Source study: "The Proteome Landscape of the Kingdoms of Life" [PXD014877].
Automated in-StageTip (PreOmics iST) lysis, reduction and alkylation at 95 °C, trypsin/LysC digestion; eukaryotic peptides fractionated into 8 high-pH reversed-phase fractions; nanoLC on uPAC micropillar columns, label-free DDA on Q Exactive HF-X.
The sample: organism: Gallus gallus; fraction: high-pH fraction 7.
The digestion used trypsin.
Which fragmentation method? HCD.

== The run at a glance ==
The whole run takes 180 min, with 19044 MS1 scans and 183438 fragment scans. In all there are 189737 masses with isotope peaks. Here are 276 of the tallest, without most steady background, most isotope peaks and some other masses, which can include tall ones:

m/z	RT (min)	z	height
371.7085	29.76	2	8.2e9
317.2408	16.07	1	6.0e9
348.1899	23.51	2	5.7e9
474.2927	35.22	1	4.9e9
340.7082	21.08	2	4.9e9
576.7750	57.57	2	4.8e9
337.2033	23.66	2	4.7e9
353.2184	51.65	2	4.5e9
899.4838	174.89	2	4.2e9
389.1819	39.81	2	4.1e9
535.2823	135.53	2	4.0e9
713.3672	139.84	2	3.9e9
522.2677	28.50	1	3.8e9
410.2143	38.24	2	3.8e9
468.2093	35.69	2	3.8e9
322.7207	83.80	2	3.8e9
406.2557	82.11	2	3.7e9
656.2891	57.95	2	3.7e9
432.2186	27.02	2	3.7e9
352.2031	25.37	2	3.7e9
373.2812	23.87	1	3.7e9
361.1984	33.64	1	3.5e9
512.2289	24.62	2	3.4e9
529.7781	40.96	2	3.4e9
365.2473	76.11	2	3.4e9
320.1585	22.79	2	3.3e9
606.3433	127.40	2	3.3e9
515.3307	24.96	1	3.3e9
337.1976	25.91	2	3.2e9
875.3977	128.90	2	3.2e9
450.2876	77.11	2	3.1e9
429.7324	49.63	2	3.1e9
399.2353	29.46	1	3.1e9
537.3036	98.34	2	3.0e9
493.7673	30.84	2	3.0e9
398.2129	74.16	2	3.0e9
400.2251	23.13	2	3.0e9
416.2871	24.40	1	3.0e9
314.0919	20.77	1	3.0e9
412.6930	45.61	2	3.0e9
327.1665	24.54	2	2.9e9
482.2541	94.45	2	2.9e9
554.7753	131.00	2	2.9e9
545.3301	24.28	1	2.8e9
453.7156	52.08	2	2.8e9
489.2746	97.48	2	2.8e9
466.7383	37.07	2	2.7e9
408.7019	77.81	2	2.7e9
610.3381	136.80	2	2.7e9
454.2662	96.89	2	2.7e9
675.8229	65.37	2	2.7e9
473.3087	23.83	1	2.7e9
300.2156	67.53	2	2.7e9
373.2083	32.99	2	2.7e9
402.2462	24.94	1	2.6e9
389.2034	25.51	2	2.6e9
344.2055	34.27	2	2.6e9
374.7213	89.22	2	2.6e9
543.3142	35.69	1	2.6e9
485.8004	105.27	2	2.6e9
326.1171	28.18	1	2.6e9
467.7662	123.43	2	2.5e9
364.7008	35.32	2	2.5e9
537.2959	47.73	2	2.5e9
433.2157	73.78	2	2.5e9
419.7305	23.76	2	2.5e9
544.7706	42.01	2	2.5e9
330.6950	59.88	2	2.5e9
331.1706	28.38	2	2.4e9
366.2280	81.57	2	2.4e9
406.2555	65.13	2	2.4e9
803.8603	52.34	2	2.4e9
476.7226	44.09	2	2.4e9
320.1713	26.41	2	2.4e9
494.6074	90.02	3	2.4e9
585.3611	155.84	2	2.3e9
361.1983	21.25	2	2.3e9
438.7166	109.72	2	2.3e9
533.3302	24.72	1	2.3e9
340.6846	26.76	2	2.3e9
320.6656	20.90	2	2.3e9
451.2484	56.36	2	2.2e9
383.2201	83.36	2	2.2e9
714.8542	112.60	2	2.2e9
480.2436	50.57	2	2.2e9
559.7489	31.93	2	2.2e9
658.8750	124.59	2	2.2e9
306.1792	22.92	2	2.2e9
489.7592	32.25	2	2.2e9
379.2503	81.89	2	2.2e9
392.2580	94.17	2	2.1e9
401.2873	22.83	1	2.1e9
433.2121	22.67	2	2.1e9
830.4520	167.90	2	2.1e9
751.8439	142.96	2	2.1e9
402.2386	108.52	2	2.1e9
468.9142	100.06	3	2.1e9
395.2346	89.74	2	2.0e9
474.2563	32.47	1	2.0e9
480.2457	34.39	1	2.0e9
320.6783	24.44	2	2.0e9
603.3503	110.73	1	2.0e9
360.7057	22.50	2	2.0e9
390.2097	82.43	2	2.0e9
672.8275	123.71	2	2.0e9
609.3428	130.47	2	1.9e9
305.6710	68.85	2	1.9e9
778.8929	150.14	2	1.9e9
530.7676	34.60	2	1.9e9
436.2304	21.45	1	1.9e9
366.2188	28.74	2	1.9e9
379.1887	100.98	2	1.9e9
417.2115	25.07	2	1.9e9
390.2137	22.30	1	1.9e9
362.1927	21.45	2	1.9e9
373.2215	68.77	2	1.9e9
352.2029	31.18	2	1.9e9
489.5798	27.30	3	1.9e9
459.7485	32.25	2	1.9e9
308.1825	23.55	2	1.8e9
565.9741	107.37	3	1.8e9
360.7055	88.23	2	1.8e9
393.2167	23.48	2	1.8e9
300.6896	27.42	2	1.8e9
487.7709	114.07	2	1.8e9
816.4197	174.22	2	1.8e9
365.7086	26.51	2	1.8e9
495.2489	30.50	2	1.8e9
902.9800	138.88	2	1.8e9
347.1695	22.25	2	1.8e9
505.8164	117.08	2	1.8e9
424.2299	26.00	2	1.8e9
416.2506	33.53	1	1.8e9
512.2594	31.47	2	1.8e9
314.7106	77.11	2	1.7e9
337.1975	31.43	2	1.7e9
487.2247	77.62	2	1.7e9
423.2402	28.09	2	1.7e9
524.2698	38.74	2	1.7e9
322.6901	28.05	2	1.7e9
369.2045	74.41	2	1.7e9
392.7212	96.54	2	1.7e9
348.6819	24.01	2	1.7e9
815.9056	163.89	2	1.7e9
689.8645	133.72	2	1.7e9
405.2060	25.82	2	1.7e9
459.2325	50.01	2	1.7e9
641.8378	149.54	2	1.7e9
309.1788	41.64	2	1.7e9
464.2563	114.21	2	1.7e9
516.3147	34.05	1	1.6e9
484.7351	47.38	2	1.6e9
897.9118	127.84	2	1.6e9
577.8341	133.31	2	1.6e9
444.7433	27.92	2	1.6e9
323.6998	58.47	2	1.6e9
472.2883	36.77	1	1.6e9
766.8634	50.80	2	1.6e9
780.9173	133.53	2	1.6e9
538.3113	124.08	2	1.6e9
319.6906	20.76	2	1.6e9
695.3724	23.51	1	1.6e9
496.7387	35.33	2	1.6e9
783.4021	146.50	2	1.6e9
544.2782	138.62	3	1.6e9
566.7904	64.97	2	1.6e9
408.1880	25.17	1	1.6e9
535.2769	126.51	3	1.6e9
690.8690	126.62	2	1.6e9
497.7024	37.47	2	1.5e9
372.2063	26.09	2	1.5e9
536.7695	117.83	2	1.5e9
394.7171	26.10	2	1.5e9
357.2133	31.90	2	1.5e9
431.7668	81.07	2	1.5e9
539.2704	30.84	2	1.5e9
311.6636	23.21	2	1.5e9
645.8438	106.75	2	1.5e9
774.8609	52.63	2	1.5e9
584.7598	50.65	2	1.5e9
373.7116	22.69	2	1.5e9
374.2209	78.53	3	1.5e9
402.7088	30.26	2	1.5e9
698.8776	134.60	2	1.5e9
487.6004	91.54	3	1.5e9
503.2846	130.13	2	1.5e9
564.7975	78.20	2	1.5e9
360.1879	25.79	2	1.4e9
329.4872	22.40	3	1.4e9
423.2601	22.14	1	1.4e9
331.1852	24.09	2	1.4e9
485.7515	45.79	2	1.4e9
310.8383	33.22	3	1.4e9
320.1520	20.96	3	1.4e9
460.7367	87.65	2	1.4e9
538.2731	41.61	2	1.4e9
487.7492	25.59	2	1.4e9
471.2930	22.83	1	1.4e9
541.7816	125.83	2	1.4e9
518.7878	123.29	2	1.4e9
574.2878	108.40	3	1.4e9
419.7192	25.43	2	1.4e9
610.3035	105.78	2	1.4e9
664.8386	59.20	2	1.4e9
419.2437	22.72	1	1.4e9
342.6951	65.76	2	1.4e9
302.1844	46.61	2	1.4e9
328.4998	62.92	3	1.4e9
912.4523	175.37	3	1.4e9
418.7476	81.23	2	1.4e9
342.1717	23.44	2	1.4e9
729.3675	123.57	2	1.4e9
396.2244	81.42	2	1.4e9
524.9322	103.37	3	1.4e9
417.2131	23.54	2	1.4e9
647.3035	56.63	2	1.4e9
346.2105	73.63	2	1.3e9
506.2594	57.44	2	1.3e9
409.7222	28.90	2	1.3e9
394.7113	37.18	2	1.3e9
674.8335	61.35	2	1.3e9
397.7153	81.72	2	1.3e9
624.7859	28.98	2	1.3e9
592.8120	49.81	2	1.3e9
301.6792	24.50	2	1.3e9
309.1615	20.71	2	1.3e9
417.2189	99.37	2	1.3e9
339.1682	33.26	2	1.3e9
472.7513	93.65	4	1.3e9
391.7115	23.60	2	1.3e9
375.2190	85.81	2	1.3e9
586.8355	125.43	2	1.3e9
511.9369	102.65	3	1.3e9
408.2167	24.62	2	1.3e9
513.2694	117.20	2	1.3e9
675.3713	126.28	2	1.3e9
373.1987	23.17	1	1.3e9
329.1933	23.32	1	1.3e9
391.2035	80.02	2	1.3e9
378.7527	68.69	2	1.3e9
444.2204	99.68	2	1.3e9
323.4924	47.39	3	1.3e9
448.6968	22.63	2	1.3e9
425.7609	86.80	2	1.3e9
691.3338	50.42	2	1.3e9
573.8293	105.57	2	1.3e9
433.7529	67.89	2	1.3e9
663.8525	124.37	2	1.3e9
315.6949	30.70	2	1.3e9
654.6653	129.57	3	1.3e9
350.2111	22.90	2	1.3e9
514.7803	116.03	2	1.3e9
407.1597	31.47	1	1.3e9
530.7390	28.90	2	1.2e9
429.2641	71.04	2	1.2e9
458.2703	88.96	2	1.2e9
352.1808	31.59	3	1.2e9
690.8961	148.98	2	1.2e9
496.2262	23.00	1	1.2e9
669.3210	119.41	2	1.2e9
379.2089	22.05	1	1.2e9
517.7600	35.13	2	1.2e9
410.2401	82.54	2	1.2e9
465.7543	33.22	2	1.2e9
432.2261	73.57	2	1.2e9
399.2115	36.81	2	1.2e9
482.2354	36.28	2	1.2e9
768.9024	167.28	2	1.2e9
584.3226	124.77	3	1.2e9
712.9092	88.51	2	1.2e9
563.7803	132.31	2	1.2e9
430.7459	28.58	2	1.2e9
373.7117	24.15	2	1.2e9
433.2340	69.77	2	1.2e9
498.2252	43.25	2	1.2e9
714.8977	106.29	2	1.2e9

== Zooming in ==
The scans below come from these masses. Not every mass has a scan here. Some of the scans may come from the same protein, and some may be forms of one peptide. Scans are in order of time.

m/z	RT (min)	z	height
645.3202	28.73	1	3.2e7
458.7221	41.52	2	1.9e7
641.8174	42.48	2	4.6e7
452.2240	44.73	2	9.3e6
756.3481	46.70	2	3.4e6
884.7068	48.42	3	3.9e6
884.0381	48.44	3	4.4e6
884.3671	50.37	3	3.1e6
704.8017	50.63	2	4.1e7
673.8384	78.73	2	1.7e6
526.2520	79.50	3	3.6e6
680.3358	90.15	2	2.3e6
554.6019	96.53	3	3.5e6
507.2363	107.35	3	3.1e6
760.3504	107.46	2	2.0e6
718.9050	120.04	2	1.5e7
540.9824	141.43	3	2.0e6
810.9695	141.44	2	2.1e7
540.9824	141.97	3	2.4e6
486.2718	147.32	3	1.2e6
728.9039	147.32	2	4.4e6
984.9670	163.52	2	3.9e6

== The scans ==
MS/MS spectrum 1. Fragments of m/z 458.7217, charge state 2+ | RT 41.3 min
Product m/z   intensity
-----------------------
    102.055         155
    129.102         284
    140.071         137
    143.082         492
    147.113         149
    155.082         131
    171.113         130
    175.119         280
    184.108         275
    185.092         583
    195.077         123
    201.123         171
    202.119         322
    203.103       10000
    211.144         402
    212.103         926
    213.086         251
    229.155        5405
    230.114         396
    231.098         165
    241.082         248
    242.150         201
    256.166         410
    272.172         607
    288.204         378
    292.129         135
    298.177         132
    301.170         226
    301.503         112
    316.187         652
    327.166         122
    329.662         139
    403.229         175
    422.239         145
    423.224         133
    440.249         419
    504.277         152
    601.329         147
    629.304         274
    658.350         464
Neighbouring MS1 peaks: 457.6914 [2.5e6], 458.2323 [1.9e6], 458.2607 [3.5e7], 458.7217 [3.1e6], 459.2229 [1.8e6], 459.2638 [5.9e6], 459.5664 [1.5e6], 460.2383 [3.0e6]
Assignment: EEGPTDLR
ID confidence: 90%
From: BSD domain-containing protein 1 (BSDC1, Q5ZIK6)
Identified fragments: 102.055 [a1]; 175.119 [y1]; 231.098 [a2]; 241.082 [b2-H2O]; 288.204 [y2]; 301.170 [y5 2+]; 403.229 [y3]; 504.277 [y4]; 601.329 [y5]; 658.350 [y6]

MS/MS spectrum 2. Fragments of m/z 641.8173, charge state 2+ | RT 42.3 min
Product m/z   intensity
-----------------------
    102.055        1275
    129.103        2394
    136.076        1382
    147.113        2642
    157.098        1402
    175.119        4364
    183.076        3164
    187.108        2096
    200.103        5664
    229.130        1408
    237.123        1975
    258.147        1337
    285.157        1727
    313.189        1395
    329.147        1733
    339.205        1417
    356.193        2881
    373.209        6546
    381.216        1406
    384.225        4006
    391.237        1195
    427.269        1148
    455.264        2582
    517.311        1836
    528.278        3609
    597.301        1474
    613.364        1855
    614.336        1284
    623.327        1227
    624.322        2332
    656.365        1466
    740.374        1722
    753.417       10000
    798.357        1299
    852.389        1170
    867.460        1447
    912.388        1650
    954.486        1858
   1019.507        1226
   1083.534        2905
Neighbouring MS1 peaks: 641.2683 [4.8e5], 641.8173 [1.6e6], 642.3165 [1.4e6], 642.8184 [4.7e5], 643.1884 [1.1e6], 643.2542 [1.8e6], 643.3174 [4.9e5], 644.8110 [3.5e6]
Assignment: AQESNPPSVPEK
ID confidence: 99%
From: POP1 homolog, ribonuclease P/MRP subunit (POP1, A0A8V0YEA9)
Identified fragments: 102.055 [E immonium]; 129.103 [y1-H2O]; 147.113 [y1]; 183.076 [b2-NH3]; 187.108 [int(SV)]; 200.103 [b2]; 258.147 [y2-H2O]; 329.147 [b3]; 373.209 [y3]; 381.216 [int(PPSV)]; 597.301 [y11-H2O 2+]; 656.365 [y6]; 753.417 [y7]; 867.460 [y8]; 954.486 [y9]; 1083.534 [y10]

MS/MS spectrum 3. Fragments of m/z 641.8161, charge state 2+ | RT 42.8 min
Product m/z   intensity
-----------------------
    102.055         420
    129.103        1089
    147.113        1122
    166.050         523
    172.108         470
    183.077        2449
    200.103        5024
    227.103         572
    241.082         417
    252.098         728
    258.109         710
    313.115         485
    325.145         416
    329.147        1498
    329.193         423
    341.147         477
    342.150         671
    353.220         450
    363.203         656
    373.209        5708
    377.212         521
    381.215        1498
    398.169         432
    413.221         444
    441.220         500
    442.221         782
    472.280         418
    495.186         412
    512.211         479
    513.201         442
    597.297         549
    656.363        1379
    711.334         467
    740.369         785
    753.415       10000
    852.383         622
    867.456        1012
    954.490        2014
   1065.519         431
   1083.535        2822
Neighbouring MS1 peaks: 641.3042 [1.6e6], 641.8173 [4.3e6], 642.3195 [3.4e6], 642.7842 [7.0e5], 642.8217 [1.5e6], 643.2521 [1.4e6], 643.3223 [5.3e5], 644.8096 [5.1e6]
Same precursor as scan 2. Recurring here: that scan's b3, y1, y3, y6, y7, y8, y9 and y10.
Assignment: AQESNPPSVPEK
ID confidence: 99%
From: POP1 homolog, ribonuclease P/MRP subunit (POP1, A0A8V0YEA9)
Identified fragments: 102.055 [E immonium]; 129.103 [y1-H2O]; 147.113 [y1]; 172.108 [a2]; 183.077 [b2-NH3]; 200.103 [b2]; 227.103 [int(PE)]; 258.109 [int(QE)]; 329.147 [b3]; 373.209 [y3]; 377.212 [y7 2+]; 381.215 [int(PPSV)]; 398.169 [b4-H2O]; 472.280 [y4]; 512.211 [b5-H2O]; 597.297 [y11-H2O 2+]; 656.363 [y6]; 753.415 [y7]; 867.456 [y8]; 954.490 [y9]; 1065.519 [y10-H2O]; 1083.535 [y10]

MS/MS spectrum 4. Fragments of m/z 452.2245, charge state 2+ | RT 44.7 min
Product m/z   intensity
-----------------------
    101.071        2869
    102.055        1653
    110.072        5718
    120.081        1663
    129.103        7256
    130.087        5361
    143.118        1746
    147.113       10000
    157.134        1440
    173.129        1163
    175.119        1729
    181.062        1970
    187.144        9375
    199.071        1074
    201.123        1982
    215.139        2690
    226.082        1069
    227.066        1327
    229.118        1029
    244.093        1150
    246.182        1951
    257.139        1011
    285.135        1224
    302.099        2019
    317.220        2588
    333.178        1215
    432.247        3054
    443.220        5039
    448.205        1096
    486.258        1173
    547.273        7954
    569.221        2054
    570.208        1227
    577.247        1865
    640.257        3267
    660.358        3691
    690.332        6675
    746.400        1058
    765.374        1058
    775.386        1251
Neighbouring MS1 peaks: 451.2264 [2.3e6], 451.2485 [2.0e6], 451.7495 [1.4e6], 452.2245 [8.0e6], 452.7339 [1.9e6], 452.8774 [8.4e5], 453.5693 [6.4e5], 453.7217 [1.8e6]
Assignment: QDLDDAVK
ID confidence: 99%
From: GRIP and coiled-coil domain-containing protein 1 (GCC1, A0A8V0XS87)
Identified fragments: 101.071 [a1]; 129.103 [y1-H2O]; 130.087 [y1-NH3]; 147.113 [y1]; 201.123 [int(DL-CO)]; 226.082 [b2-H2O]; 227.066 [b2-NH3]; 229.118 [int(DL)]; 244.093 [b2]; 246.182 [y2]; 302.099 [int(DDA)]; 317.220 [y3]; 432.247 [y4]; 443.220 [p-H2O 2+]; 547.273 [y5]; 569.221 [b5-H2O]; 570.208 [b5-NH3]; 640.257 [b6-H2O]; 660.358 [y6]; 775.386 [y7]

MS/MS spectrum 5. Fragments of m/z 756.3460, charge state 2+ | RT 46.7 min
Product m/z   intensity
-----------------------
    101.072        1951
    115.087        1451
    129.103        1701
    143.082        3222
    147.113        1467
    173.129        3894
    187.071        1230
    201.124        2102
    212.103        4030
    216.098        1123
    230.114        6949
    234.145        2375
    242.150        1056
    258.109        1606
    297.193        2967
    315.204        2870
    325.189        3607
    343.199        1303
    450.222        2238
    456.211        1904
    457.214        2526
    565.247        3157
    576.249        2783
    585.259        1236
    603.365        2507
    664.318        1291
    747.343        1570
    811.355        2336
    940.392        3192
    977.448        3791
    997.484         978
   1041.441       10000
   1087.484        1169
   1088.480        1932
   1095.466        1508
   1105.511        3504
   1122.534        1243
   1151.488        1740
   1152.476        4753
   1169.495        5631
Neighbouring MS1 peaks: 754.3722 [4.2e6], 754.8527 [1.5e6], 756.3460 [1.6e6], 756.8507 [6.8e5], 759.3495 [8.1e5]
Assignment: AASIQTEM(+15.99)VDSESK
ID confidence: 99%
From: POP1 homolog, ribonuclease P/MRP subunit (POP1, A0A8V0YEA9)
Identified fragments: 101.072 [Q immonium]; 115.087 [a2]; 129.103 [y1-H2O]; 143.082 [b2]; 147.113 [y1]; 173.129 [int(SI-CO)]; 201.124 [int(SI)]; 212.103 [b3-H2O]; 230.114 [b3]; 234.145 [y2]; 242.150 [int(IQ)]; 315.204 [a4]; 325.189 [b4-H2O]; 343.199 [b4]; 450.222 [y4]; 565.247 [y5]; 576.249 [y10-H2O 2+]; 585.259 [y10 2+]; 664.318 [y6]; 747.343 [p-H2O 2+]; 811.355 [y7]; 940.392 [y8]; 977.448 [y9-CH4SO]; 1041.441 [y9]; 1105.511 [y10-CH4SO]; 1151.488 [y10-H2O]; 1152.476 [y10-NH3]; 1169.495 [y10]

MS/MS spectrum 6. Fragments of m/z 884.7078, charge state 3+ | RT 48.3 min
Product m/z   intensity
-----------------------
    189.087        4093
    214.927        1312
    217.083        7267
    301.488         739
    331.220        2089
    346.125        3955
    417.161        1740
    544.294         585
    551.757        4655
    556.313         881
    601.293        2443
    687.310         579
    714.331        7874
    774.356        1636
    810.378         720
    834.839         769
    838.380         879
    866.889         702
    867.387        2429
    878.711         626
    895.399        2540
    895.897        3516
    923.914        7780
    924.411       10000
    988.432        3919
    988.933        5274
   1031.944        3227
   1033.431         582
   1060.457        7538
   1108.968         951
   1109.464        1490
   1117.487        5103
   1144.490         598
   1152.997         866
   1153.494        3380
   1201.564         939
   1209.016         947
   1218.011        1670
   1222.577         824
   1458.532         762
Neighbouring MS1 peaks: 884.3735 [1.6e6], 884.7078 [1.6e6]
Assignment: SEEANGSEGGGGASSGDVPC(+57.02)AAGEADRR with an M+2 precursor
ID confidence: 90%
Not ruled out: SEEAN(+0.98)GSEGGGGASSGDVPC(+57.02)AAGEADRR with an M+1 precursor (prob. 5%)
Deamidation and a 13C precursor both add about 1 Da.
From: GRIP and coiled-coil domain-containing protein 1 (GCC1, A0A8V0XS87)
Identified fragments, assuming the first: 189.087 [a2]; 217.083 [b2]; 331.220 [y2]; 346.125 [b3]; 417.161 [b4]; 551.757 [y10 2+]; 601.293 [y11 2+]; 687.310 [y13 2+]; 774.356 [y15 2+]; 838.380 [y17 2+]; 866.889 [y18 2+]; 867.387 [y18 2+ 13C]; 895.399 [y19 2+]; 895.897 [y19 2+ 13C]; 923.914 [y20 2+]; 924.411 [y20 2+ 13C]; 988.432 [y21 2+]; 988.933 [y21 2+ 13C]; 1031.944 [y22 2+]; 1060.457 [y23 2+]; 1108.968 [y24-NH3 2+]; 1109.464 [y24-NH3 2+ 13C]; 1117.487 [y24 2+]; 1144.490 [y25-NH3 2+]; 1152.997 [y25 2+]; 1153.494 [y25 2+ 13C]; 1201.564 [y11]; 1209.016 [y26-NH3 2+]

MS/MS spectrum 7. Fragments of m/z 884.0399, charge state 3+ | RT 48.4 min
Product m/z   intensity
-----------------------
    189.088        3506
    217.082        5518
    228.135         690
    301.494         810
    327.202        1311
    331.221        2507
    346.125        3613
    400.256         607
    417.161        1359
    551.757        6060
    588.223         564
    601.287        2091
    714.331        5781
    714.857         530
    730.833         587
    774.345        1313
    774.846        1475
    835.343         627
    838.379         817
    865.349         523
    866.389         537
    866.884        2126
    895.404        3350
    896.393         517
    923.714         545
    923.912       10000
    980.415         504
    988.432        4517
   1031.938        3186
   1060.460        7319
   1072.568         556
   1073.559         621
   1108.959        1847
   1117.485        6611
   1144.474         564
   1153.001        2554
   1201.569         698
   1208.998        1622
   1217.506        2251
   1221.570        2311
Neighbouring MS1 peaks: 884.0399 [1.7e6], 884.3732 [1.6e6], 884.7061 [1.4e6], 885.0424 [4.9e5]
Assignment: SEEANGSEGGGGASSGDVPC(+57.02)AAGEADRR
ID confidence: 99%
From: GRIP and coiled-coil domain-containing protein 1 (GCC1, A0A8V0XS87)
Identified fragments: 189.088 [a2]; 217.082 [b2]; 331.221 [y2]; 346.125 [b3]; 417.161 [b4]; 551.757 [y10 2+]; 588.223 [b6]; 601.287 [y11 2+]; 730.833 [y14 2+]; 774.345 [y15 2+]; 774.846 [y15 2+ 13C]; 838.379 [y17 2+]; 866.884 [y18 2+]; 895.404 [y19 2+]; 923.912 [y20 2+]; 988.432 [y21 2+]; 1031.938 [y22 2+]; 1060.460 [y23 2+]; 1108.959 [y24-NH3 2+]; 1117.485 [y24 2+]; 1144.474 [y25-NH3 2+]; 1153.001 [y25 2+]; 1201.569 [y11]; 1208.998 [y26-NH3 2+]; 1217.506 [y26 2+]

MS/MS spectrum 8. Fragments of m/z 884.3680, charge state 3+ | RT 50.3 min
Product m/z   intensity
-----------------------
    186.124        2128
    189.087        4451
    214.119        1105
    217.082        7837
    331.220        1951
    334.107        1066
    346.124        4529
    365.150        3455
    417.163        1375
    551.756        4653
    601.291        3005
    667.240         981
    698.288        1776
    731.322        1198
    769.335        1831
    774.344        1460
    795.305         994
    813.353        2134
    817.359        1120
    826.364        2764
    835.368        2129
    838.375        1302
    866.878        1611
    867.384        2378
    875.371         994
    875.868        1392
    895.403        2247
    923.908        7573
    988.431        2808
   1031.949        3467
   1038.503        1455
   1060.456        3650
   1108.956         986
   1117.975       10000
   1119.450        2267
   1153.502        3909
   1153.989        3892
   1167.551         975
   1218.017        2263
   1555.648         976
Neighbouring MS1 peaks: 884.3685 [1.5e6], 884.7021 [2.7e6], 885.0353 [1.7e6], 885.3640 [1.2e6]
Relative to scan 7, this peptide measures about 0.98 Da heavier. Shared peaks include that scan's y15 2+, y17 2+, y18 2+, y19 2+, y20 2+, y21 2+, y22 2+ and y23 2+. Moved by the same mass, divided by the ion's charge: that scan's y24 2+ to 1117.975, y25 2+ to 1153.502, y26 2+ to 1218.017.
Assignment: SEEAN(+0.98)GSEGGGGASSGDVPC(+57.02)AAGEADRR
ID confidence: 99%
From: GRIP and coiled-coil domain-containing protein 1 (GCC1, A0A8V0XS87)
Identified fragments: 189.087 [a2]; 217.082 [b2]; 331.220 [y2]; 346.124 [b3]; 417.163 [b4]; 551.756 [y10 2+]; 601.291 [y11 2+]; 774.344 [y15 2+]; 838.375 [y17 2+]; 866.878 [y18 2+]; 867.384 [y18 2+ 13C]; 895.403 [y19 2+]; 923.908 [y20 2+]; 988.431 [y21 2+]; 1031.949 [y22 2+]; 1060.456 [y23 2+]; 1108.956 [y24-H2O 2+]; 1117.975 [y24 2+]; 1153.502 [y25 2+]; 1218.017 [y26 2+]

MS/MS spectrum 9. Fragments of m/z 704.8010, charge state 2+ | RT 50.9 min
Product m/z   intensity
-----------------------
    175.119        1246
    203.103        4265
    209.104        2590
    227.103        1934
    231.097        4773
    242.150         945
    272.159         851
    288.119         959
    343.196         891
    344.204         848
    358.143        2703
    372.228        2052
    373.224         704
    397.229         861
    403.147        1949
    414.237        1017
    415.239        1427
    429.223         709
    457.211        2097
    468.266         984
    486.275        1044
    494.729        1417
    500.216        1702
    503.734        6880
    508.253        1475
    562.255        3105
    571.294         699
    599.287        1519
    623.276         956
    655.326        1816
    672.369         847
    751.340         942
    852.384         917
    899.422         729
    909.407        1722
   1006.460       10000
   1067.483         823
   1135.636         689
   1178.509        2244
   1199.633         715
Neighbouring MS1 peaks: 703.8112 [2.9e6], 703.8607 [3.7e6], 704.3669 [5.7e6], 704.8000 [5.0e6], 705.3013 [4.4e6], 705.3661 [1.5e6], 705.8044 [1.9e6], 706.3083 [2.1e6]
Assignment: TEGDPGTQDFGER
ID confidence: 99%
From: POP1 homolog, ribonuclease P/MRP subunit (POP1, A0A8V0YEA9)
Identified fragments: 175.119 [y1]; 203.103 [a2]; 231.097 [b2]; 288.119 [b3]; 403.147 [b4]; 494.729 [y9-H2O 2+]; 503.734 [y9 2+]; 508.253 [y4]; 623.276 [y5]; 751.340 [y6]; 852.384 [y7]; 909.407 [y8]; 1006.460 [y9]; 1178.509 [y11]

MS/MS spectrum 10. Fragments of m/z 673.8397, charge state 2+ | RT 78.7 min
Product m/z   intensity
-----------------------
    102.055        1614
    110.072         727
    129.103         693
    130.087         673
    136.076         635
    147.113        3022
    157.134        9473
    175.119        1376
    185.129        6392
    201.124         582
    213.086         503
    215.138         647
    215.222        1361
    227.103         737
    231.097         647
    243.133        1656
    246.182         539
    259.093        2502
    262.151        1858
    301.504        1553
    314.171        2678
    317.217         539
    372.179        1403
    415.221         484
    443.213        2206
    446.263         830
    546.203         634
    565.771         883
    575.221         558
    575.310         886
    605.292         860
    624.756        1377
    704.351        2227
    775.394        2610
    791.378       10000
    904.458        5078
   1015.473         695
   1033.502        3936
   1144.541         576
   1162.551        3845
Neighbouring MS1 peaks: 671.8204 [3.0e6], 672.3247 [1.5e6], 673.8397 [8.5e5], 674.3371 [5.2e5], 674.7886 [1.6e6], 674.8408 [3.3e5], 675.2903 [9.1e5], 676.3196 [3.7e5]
Assignment: ALEEISEEEAVK
ID confidence: 99%
From: Transcription termination factor 3, mitochondrial (MTERF3, Q5ZJC8)
Identified fragments: 102.055 [E immonium]; 129.103 [y1-H2O]; 130.087 [y1-NH3]; 147.113 [y1]; 157.134 [a2]; 185.129 [b2]; 201.124 [int(IS)]; 215.138 [int(LE-CO)]; 231.097 [int(EE-CO)]; 243.133 [int(LE)]; 246.182 [y2]; 259.093 [int(EE)]; 314.171 [b3]; 317.217 [y3]; 372.179 [int(LEE)]; 415.221 [a4]; 443.213 [b4]; 446.263 [y4]; 575.310 [y5]; 704.351 [y6]; 791.378 [y7]; 904.458 [y8]; 1033.502 [y9]; 1144.541 [y10-H2O]; 1162.551 [y10]

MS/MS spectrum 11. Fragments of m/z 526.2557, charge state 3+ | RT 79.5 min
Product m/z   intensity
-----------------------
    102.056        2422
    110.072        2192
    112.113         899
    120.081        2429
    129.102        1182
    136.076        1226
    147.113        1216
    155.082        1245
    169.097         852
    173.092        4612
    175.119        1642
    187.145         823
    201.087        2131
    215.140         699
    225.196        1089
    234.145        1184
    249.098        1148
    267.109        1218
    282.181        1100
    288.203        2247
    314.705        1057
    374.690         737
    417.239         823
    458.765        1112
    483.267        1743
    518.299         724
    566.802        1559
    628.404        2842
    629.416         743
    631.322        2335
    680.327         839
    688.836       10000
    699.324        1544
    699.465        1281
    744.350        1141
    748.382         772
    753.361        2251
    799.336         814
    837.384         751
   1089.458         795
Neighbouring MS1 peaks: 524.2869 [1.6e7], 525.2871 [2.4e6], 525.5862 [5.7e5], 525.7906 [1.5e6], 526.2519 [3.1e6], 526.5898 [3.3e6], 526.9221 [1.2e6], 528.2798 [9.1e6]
Assignment: AEDETDRLETELR
ID confidence: 99%
From: GRIP and coiled-coil domain-containing protein 1 (GCC1, A0A8V0XS87)
Identified fragments: 102.056 [E immonium]; 173.092 [a2]; 175.119 [y1]; 201.087 [b2]; 288.203 [y2]; 458.765 [y7 2+]; 518.299 [y4]; 566.802 [y9 2+]; 631.322 [y10 2+]; 680.327 [y11-NH3 2+]; 688.836 [y11 2+]; 744.350 [y12-H2O 2+]; 753.361 [y12 2+]

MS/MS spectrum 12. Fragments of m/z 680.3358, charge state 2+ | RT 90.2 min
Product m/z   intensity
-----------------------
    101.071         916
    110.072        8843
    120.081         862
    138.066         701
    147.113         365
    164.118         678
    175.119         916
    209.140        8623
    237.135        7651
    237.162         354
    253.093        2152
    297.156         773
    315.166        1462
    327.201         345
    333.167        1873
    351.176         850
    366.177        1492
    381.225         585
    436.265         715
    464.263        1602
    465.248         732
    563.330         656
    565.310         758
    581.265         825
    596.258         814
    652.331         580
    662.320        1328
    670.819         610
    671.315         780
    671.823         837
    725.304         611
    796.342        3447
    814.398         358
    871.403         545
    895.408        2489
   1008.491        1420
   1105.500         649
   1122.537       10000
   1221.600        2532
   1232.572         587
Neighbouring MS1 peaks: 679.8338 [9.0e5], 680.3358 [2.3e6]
Assignment: HVNLVAEFNC(+57.02)R with an M+1 precursor
ID confidence: 99%
From: POP1 homolog, ribonuclease P/MRP subunit (POP1, A0A8V0YEA9)
Identified fragments: 110.072 [H immonium]; 120.081 [F immonium]; 175.119 [y1]; 209.140 [a2]; 237.135 [b2]; 327.201 [int(VNL)]; 333.167 [b3-H2O]; 351.176 [b3]; 436.265 [a4]; 464.263 [b4]; 563.330 [b5]; 596.258 [y4]; 671.315 [p-NH3 2+]; 725.304 [y5]; 796.342 [y6]; 895.408 [y7]; 1008.491 [y8]; 1105.500 [y9-NH3]; 1122.537 [y9]; 1221.600 [y10]

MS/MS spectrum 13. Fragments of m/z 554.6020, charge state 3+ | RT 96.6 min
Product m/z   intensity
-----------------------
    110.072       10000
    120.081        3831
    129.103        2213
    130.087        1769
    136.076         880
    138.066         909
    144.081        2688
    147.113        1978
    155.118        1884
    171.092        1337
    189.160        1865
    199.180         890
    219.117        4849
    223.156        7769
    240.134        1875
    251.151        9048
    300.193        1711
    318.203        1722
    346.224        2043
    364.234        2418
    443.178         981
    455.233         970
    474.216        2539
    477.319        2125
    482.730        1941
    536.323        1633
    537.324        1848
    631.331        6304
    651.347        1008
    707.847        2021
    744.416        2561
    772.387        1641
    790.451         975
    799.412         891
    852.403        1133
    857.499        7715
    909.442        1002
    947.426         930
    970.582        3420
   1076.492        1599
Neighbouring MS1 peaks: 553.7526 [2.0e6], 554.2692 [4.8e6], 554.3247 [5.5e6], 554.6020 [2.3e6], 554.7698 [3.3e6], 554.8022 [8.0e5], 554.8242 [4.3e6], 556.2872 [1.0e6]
Assignment: M(+15.99)VPAAVSHSEFWQR with an M+1 precursor
ID confidence: 40%
Not ruled out: AYTTNYTVPMELMK (prob. 20%)
More than one sequence is compatible with the scan.
From: BSD domain-containing protein 1 (BSDC1, Q5ZIK6), if the peptide is right
Identified fragments, assuming the first: 110.072 [H immonium]; 120.081 [F immonium]; 219.117 [a2]; 240.134 [int(PAA)]; 707.847 [y12 2+]; 852.403 [y6]; 1076.492 [y8]

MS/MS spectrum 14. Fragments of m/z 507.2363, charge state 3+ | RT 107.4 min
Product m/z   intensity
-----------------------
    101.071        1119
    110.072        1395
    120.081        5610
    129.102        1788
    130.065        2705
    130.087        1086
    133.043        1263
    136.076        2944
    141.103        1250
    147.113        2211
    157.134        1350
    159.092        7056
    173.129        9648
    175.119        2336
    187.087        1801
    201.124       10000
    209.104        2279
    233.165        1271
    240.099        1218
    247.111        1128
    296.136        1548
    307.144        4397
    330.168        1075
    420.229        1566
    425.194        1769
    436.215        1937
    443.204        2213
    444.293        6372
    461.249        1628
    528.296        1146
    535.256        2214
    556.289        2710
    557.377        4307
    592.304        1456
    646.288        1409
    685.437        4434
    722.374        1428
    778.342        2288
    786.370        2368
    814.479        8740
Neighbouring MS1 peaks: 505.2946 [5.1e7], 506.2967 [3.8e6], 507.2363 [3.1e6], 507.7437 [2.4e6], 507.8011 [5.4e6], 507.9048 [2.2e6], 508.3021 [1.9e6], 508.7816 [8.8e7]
Assignment: AHSFIWDQDIC(+57.02)K
ID confidence: 99%
From: POP1 homolog, ribonuclease P/MRP subunit (POP1, A0A8V0YEA9)
Identified fragments: 101.071 [Q immonium]; 110.072 [H immonium]; 120.081 [F immonium]; 129.102 [y1-H2O]; 130.087 [y1-NH3]; 133.043 [C(cam) immonium]; 147.113 [y1]; 159.092 [W immonium]; 209.104 [b2]; 296.136 [b3]; 307.144 [y2]; 420.229 [y3]; 425.194 [b4-H2O]; 443.204 [b4]; 528.296 [a5]; 535.256 [y4]; 556.289 [b5]; 646.288 [y5-NH3]; 778.342 [y6]

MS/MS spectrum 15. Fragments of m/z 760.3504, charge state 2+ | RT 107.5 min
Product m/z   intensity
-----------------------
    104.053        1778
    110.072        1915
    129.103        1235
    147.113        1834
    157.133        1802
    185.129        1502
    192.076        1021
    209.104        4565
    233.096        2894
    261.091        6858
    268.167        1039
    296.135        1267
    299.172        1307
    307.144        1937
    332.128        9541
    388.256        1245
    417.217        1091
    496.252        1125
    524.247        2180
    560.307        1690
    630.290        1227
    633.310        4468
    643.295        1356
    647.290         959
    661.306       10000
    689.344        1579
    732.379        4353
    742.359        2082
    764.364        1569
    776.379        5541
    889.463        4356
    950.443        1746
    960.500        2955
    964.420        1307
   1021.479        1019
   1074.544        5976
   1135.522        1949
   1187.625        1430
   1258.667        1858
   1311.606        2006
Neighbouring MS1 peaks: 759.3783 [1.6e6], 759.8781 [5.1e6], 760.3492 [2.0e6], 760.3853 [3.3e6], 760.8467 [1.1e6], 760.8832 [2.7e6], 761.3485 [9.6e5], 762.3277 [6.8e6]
The same neutral mass as scan 14, in a different charge state and at about the same time. Shared peaks include that scan's b2, b3, y1 and y2.
Assignment: AHSFIWDQDIC(+57.02)K
ID confidence: 99%
From: POP1 homolog, ribonuclease P/MRP subunit (POP1, A0A8V0YEA9)
Identified fragments: 110.072 [H immonium]; 129.103 [y1-H2O]; 147.113 [y1]; 209.104 [b2]; 296.135 [b3]; 307.144 [y2]; 964.420 [y7]; 1311.606 [y10]

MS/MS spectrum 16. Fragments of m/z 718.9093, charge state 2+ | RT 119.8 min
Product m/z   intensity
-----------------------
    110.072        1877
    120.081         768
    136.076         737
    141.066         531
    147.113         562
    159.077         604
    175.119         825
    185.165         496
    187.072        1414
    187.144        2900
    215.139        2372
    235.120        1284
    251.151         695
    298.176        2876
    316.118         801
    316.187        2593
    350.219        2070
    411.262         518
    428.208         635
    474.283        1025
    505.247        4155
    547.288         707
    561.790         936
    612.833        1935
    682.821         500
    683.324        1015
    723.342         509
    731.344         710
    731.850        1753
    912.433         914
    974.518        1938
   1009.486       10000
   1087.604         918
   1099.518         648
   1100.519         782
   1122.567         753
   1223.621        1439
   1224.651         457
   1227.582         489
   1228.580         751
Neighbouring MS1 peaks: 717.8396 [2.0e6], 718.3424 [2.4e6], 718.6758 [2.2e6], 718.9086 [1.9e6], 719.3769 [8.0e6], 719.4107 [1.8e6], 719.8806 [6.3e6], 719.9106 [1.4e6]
Assignment: LVHLGVDLSQVEK
ID confidence: 90%
From: Transcription termination factor 3, mitochondrial (MTERF3, Q5ZJC8)
Identified fragments: 110.072 [H immonium]; 147.113 [y1]; 185.165 [a2]; 350.219 [b3]; 612.833 [y11 2+]; 974.518 [y9]; 1087.604 [y10]; 1224.651 [y11]
Looks chimeric with: TLTLPGHEDWIR (2+), giving 175.119 [y1]; 215.139 [b2]; 316.187 [b3]; 474.283 [y3]; 912.433 [y7]; 1009.486 [y8]; 1122.567 [y9]; 1223.621 [y10]

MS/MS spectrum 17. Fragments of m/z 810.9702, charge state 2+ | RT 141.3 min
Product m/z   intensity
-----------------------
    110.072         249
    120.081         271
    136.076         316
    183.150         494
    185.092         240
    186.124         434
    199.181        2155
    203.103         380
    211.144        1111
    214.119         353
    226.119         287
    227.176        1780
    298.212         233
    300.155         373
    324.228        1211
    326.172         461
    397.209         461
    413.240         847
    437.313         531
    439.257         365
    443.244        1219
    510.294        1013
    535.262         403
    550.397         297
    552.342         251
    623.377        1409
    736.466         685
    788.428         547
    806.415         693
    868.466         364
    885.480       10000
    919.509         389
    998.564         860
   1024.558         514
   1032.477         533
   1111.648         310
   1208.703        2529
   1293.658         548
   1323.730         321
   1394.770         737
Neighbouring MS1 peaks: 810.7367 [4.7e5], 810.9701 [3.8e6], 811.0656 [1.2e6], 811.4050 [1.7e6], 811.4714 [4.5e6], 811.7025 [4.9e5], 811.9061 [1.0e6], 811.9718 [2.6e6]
Assignment: IIADPLLPPQSSTLR
ID confidence: 99%
From: Transcription termination factor 3, mitochondrial (MTERF3, Q5ZJC8)
Identified fragments: 183.150 [int(PL-CO)]; 199.181 [a2]; 211.144 [int(PL)]; 226.119 [int(PQ)]; 227.176 [b2]; 298.212 [b3]; 300.155 [int(IAD)]; 324.228 [int(PLL)]; 326.172 [int(DPL)]; 397.209 [int(IADP)]; 413.240 [b4]; 439.257 [int(DPLL)]; 443.244 [y8 2+]; 510.294 [b5]; 623.377 [b6]; 736.466 [b7]; 788.428 [y7]; 885.480 [y8]; 998.564 [y9]; 1111.648 [y10]; 1208.703 [y11]; 1323.730 [y12]; 1394.770 [y13]

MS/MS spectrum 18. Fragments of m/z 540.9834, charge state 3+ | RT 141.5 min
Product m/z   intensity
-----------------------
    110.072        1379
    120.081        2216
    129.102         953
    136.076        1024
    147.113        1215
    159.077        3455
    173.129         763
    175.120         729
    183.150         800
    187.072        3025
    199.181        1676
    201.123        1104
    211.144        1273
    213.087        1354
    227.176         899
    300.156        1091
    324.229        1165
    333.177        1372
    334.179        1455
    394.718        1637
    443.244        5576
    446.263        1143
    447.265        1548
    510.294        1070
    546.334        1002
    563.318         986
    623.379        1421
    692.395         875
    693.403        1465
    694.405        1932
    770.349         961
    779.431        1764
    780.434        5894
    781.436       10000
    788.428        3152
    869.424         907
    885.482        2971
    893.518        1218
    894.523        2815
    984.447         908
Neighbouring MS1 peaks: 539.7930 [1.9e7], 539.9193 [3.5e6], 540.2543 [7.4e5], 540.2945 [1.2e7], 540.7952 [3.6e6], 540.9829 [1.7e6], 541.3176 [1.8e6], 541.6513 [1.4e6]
The same neutral mass as scan 17, in a different charge state and at about the same time. The peaks in common include that scan's b2, b5, b6, y7, y8 and y8 2+.
Assignment: IIADPLLPPQSSTLR
ID confidence: 99%
From: Transcription termination factor 3, mitochondrial (MTERF3, Q5ZJC8)
Identified fragments: 175.120 [y1]; 199.181 [a2]; 227.176 [b2]; 324.229 [int(PLL)]; 394.718 [y7 2+]; 443.244 [y8 2+]; 510.294 [b5]; 563.318 [y5]; 623.379 [b6]; 788.428 [y7]; 885.482 [y8]
Looks chimeric with: DAISFVLGEK (2+), giving 147.113 [y1]; 187.072 [b2]; 300.156 [b3]; 333.177 [y3]; 446.263 [y4]; 692.395 [y6]; 779.431 [y7]

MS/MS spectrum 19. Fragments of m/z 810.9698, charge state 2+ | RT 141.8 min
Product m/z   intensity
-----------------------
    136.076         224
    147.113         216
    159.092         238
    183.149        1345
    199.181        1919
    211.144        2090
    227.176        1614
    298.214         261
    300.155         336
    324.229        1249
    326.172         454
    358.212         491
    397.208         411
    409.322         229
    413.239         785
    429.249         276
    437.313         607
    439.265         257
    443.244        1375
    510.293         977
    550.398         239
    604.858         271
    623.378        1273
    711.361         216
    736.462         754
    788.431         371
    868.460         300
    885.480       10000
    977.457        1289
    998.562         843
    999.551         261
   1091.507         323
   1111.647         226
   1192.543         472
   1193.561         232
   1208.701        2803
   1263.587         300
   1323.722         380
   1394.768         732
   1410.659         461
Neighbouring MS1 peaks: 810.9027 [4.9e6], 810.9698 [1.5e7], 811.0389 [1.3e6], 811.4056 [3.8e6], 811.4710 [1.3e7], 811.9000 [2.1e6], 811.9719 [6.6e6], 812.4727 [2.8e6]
Same precursor as scan 17. Shared peaks include scan 17's y7, y8, y8 2+, y9, y10, y11, y12 and y13.
Assignment: IIADPLLPPQSSTLR
ID confidence: 99%
From: Transcription termination factor 3, mitochondrial (MTERF3, Q5ZJC8)
Identified fragments: 199.181 [a2]; 227.176 [b2]; 298.214 [b3]; 300.155 [int(IAD)]; 324.229 [int(PLL)]; 326.172 [int(DPL)]; 397.208 [int(IADP)]; 413.239 [b4]; 443.244 [y8 2+]; 510.293 [b5]; 604.858 [y11 2+]; 623.378 [b6]; 736.462 [b7]; 788.431 [y7]; 868.460 [y8-NH3]; 885.480 [y8]; 998.562 [y9]; 1111.647 [y10]; 1208.701 [y11]; 1323.722 [y12]; 1394.768 [y13]
Looks chimeric with: PLFATNPFDQDVEK (2+), giving 147.113 [y1]; 211.144 [b2]; 358.212 [b3]; 429.249 [b4]; 977.457 [y8]; 1091.507 [y9]; 1192.543 [y10]; 1263.587 [y11]; 1410.659 [y12]

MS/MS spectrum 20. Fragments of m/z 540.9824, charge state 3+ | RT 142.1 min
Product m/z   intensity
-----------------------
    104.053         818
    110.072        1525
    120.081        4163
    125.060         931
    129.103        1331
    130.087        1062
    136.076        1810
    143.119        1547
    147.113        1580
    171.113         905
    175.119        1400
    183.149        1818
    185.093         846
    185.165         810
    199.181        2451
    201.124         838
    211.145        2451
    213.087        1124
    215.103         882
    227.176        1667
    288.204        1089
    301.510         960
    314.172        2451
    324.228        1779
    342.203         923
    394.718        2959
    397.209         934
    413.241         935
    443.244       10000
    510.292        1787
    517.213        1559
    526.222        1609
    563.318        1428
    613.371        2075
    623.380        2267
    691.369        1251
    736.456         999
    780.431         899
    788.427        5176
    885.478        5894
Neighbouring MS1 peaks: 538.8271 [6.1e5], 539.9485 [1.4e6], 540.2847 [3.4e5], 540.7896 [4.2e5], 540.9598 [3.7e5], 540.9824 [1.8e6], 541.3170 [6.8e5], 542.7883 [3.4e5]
The same neutral mass as scan 19, at another charge and at about the same time. The peaks in common include scan 19's b2, b4, b5, b6, b7, y7, y8 and y8 2+.
Assignment: IIADPLLPPQSSTLR
ID confidence: 99%
From: Transcription termination factor 3, mitochondrial (MTERF3, Q5ZJC8)
Identified fragments: 175.119 [y1]; 183.149 [int(PL-CO)]; 185.093 [int(DP-CO)]; 199.181 [a2]; 211.145 [int(PL)]; 213.087 [int(DP)]; 227.176 [b2]; 288.204 [y2]; 324.228 [int(PLL)]; 394.718 [y7 2+]; 397.209 [int(IADP)]; 413.241 [b4]; 443.244 [y8 2+]; 510.292 [b5]; 563.318 [y5]; 623.380 [b6]; 691.369 [y6]; 736.456 [b7]; 788.427 [y7]; 885.478 [y8]

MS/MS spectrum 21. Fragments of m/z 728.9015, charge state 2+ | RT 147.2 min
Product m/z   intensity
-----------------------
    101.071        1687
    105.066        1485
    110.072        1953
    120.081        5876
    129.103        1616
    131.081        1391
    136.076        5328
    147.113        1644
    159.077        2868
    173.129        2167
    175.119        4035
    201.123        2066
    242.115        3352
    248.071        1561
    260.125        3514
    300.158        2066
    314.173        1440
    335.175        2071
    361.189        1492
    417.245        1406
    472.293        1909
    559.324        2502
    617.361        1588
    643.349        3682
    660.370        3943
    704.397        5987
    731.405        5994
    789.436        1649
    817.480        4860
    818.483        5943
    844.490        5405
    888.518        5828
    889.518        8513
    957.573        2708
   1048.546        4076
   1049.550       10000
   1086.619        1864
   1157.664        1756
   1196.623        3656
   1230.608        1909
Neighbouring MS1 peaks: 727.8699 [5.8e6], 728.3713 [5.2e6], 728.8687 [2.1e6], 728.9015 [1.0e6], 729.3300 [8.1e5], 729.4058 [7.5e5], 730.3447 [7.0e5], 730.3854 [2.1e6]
Assignment: GEIAELLATSPSIR
ID confidence: 99%
From: BSD domain-containing protein 1 (BSDC1, Q5ZIK6)
Identified fragments: 159.077 [a2]; 175.119 [y1]; 242.115 [int(ATS-H2O)]; 260.125 [int(ATS)]; 300.158 [b3]; 314.173 [int(EIA)]; 472.293 [y4]; 559.324 [y5]; 643.349 [y6-NH3]; 660.370 [y6]; 731.405 [y7]; 844.490 [y8]; 957.573 [y9]; 1086.619 [y10]; 1157.664 [y11]

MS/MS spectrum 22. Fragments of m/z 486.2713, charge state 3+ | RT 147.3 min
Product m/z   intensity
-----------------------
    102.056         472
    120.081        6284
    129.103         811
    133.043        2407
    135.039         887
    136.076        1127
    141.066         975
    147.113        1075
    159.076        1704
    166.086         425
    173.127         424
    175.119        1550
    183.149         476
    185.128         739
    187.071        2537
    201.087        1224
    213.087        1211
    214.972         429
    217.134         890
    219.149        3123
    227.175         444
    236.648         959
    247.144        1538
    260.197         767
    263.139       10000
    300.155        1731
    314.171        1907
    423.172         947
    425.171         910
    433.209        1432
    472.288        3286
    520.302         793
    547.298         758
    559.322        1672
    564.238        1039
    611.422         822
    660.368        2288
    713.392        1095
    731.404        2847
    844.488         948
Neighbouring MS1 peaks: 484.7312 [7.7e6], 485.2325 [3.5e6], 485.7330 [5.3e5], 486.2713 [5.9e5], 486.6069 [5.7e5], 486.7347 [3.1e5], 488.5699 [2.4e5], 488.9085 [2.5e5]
Same neutral mass as scan 21, in a different charge state and at about the same time. Shared peaks include scan 21's b3, y1, y4, y5, y6, y7 and y8.
Assignment: GEIAELLATSPSIR
ID confidence: 99%
From: BSD domain-containing protein 1 (BSDC1, Q5ZIK6)
Identified fragments: 102.056 [E immonium]; 159.076 [a2]; 175.119 [y1]; 187.071 [b2]; 236.648 [y4 2+]; 300.155 [b3]; 314.171 [int(EIA)]; 472.288 [y4]; 559.322 [y5]; 660.368 [y6]; 713.392 [y7-H2O]; 731.404 [y7]; 844.488 [y8]

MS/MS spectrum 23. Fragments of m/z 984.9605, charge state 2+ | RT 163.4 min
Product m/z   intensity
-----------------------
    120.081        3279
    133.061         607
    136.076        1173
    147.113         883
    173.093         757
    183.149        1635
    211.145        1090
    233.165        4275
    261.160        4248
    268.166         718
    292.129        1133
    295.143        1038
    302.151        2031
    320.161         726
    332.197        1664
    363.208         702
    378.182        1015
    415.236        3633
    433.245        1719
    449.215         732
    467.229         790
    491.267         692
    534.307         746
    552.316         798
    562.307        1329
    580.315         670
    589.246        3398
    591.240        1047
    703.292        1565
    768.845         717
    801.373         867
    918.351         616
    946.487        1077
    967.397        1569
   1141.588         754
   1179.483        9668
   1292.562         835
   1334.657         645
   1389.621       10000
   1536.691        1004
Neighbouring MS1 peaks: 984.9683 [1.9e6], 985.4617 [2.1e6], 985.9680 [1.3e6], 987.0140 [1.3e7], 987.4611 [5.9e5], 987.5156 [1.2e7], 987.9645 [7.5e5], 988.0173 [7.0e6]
Assignment: FIATFPIPDTYNPDDDK
ID confidence: 99%
From: Semaphorin-3D (SEMA3D, Q90663)
Identified fragments: 120.081 [F immonium]; 136.076 [Y immonium]; 147.113 [y1]; 173.093 [int(AT)]; 183.149 [int(PI-CO)]; 211.145 [int(PI)]; 233.165 [a2]; 261.160 [b2]; 302.151 [int(ATF-H2O)]; 320.161 [int(ATF)]; 332.197 [b3]; 415.236 [b4-H2O]; 433.245 [b4]; 552.316 [a5]; 562.307 [b5-H2O]; 580.315 [b5]; 589.246 [y5]; 591.240 [int(PDTYN)]; 703.292 [y6]; 768.845 [y13 2+]; 967.397 [y8]; 1179.483 [y10]; 1292.562 [y11]; 1389.621 [y12]; 1536.691 [y13]

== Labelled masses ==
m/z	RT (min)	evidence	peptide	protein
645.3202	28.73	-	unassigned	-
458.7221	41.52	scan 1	EEGPTDLR	BSDC1
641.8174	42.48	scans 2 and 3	AQESNPPSVPEK	POP1
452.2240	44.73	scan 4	QDLDDAVK	GCC1
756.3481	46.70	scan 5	AASIQTEM(+15.99)VDSESK	POP1
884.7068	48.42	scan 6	SEEANGSEGGGGASSGDVPC(+57.02)AAGEADRR with an M+2 precursor	GCC1
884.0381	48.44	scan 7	SEEANGSEGGGGASSGDVPC(+57.02)AAGEADRR	GCC1
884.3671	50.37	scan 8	SEEAN(+0.98)GSEGGGGASSGDVPC(+57.02)AAGEADRR	GCC1
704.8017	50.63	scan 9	TEGDPGTQDFGER	POP1
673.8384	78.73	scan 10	ALEEISEEEAVK	MTERF3
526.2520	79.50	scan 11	AEDETDRLETELR	GCC1
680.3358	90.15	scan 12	HVNLVAEFNC(+57.02)R with an M+1 precursor	POP1
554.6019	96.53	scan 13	M(+15.99)VPAAVSHSEFWQR with an M+1 precursor (only a guess)	BSDC1, if the peptide is right
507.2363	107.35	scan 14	AHSFIWDQDIC(+57.02)K	POP1
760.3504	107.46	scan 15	AHSFIWDQDIC(+57.02)K	POP1
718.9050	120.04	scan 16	LVHLGVDLSQVEK	MTERF3
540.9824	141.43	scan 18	IIADPLLPPQSSTLR	MTERF3
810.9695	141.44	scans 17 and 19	IIADPLLPPQSSTLR	MTERF3
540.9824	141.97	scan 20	IIADPLLPPQSSTLR	MTERF3
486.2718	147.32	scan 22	GEIAELLATSPSIR	BSDC1
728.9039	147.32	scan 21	GEIAELLATSPSIR	BSDC1
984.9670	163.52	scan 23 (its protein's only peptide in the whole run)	FIATFPIPDTYNPDDDK	SEMA3D (rests on one peptide)

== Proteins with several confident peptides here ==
- Scans 1, 21 and 22: 2 peptides of BSD domain-containing protein 1 (BSDC1, Q5ZIK6). These scans cover residues 157-170 and 380-387 of its 451 residues. Scan 13 may belong here too.
- Scans 2, 3, 5, 9, 12, 14 and 15: 5 peptides of POP1 homolog, ribonuclease P/MRP subunit (POP1, A0A8V0YEA9). These scans cover residues 181-191, 439-452, 539-550, 765-777 and 908-919 of its 1009 residues.
- Scans 4, 6, 7, 8 and 11: 3 peptides of GRIP and coiled-coil domain-containing protein 1 (GCC1, A0A8V0XS87). These scans cover residues 147-174, 212-219 and 221-233 of its 796 residues.
- Scans 10, 16, 17, 18, 19 and 20: 3 peptides of Transcription termination factor 3, mitochondrial (MTERF3, Q5ZJC8). These scans cover residues 109-135 and 147-159 of its 405 residues.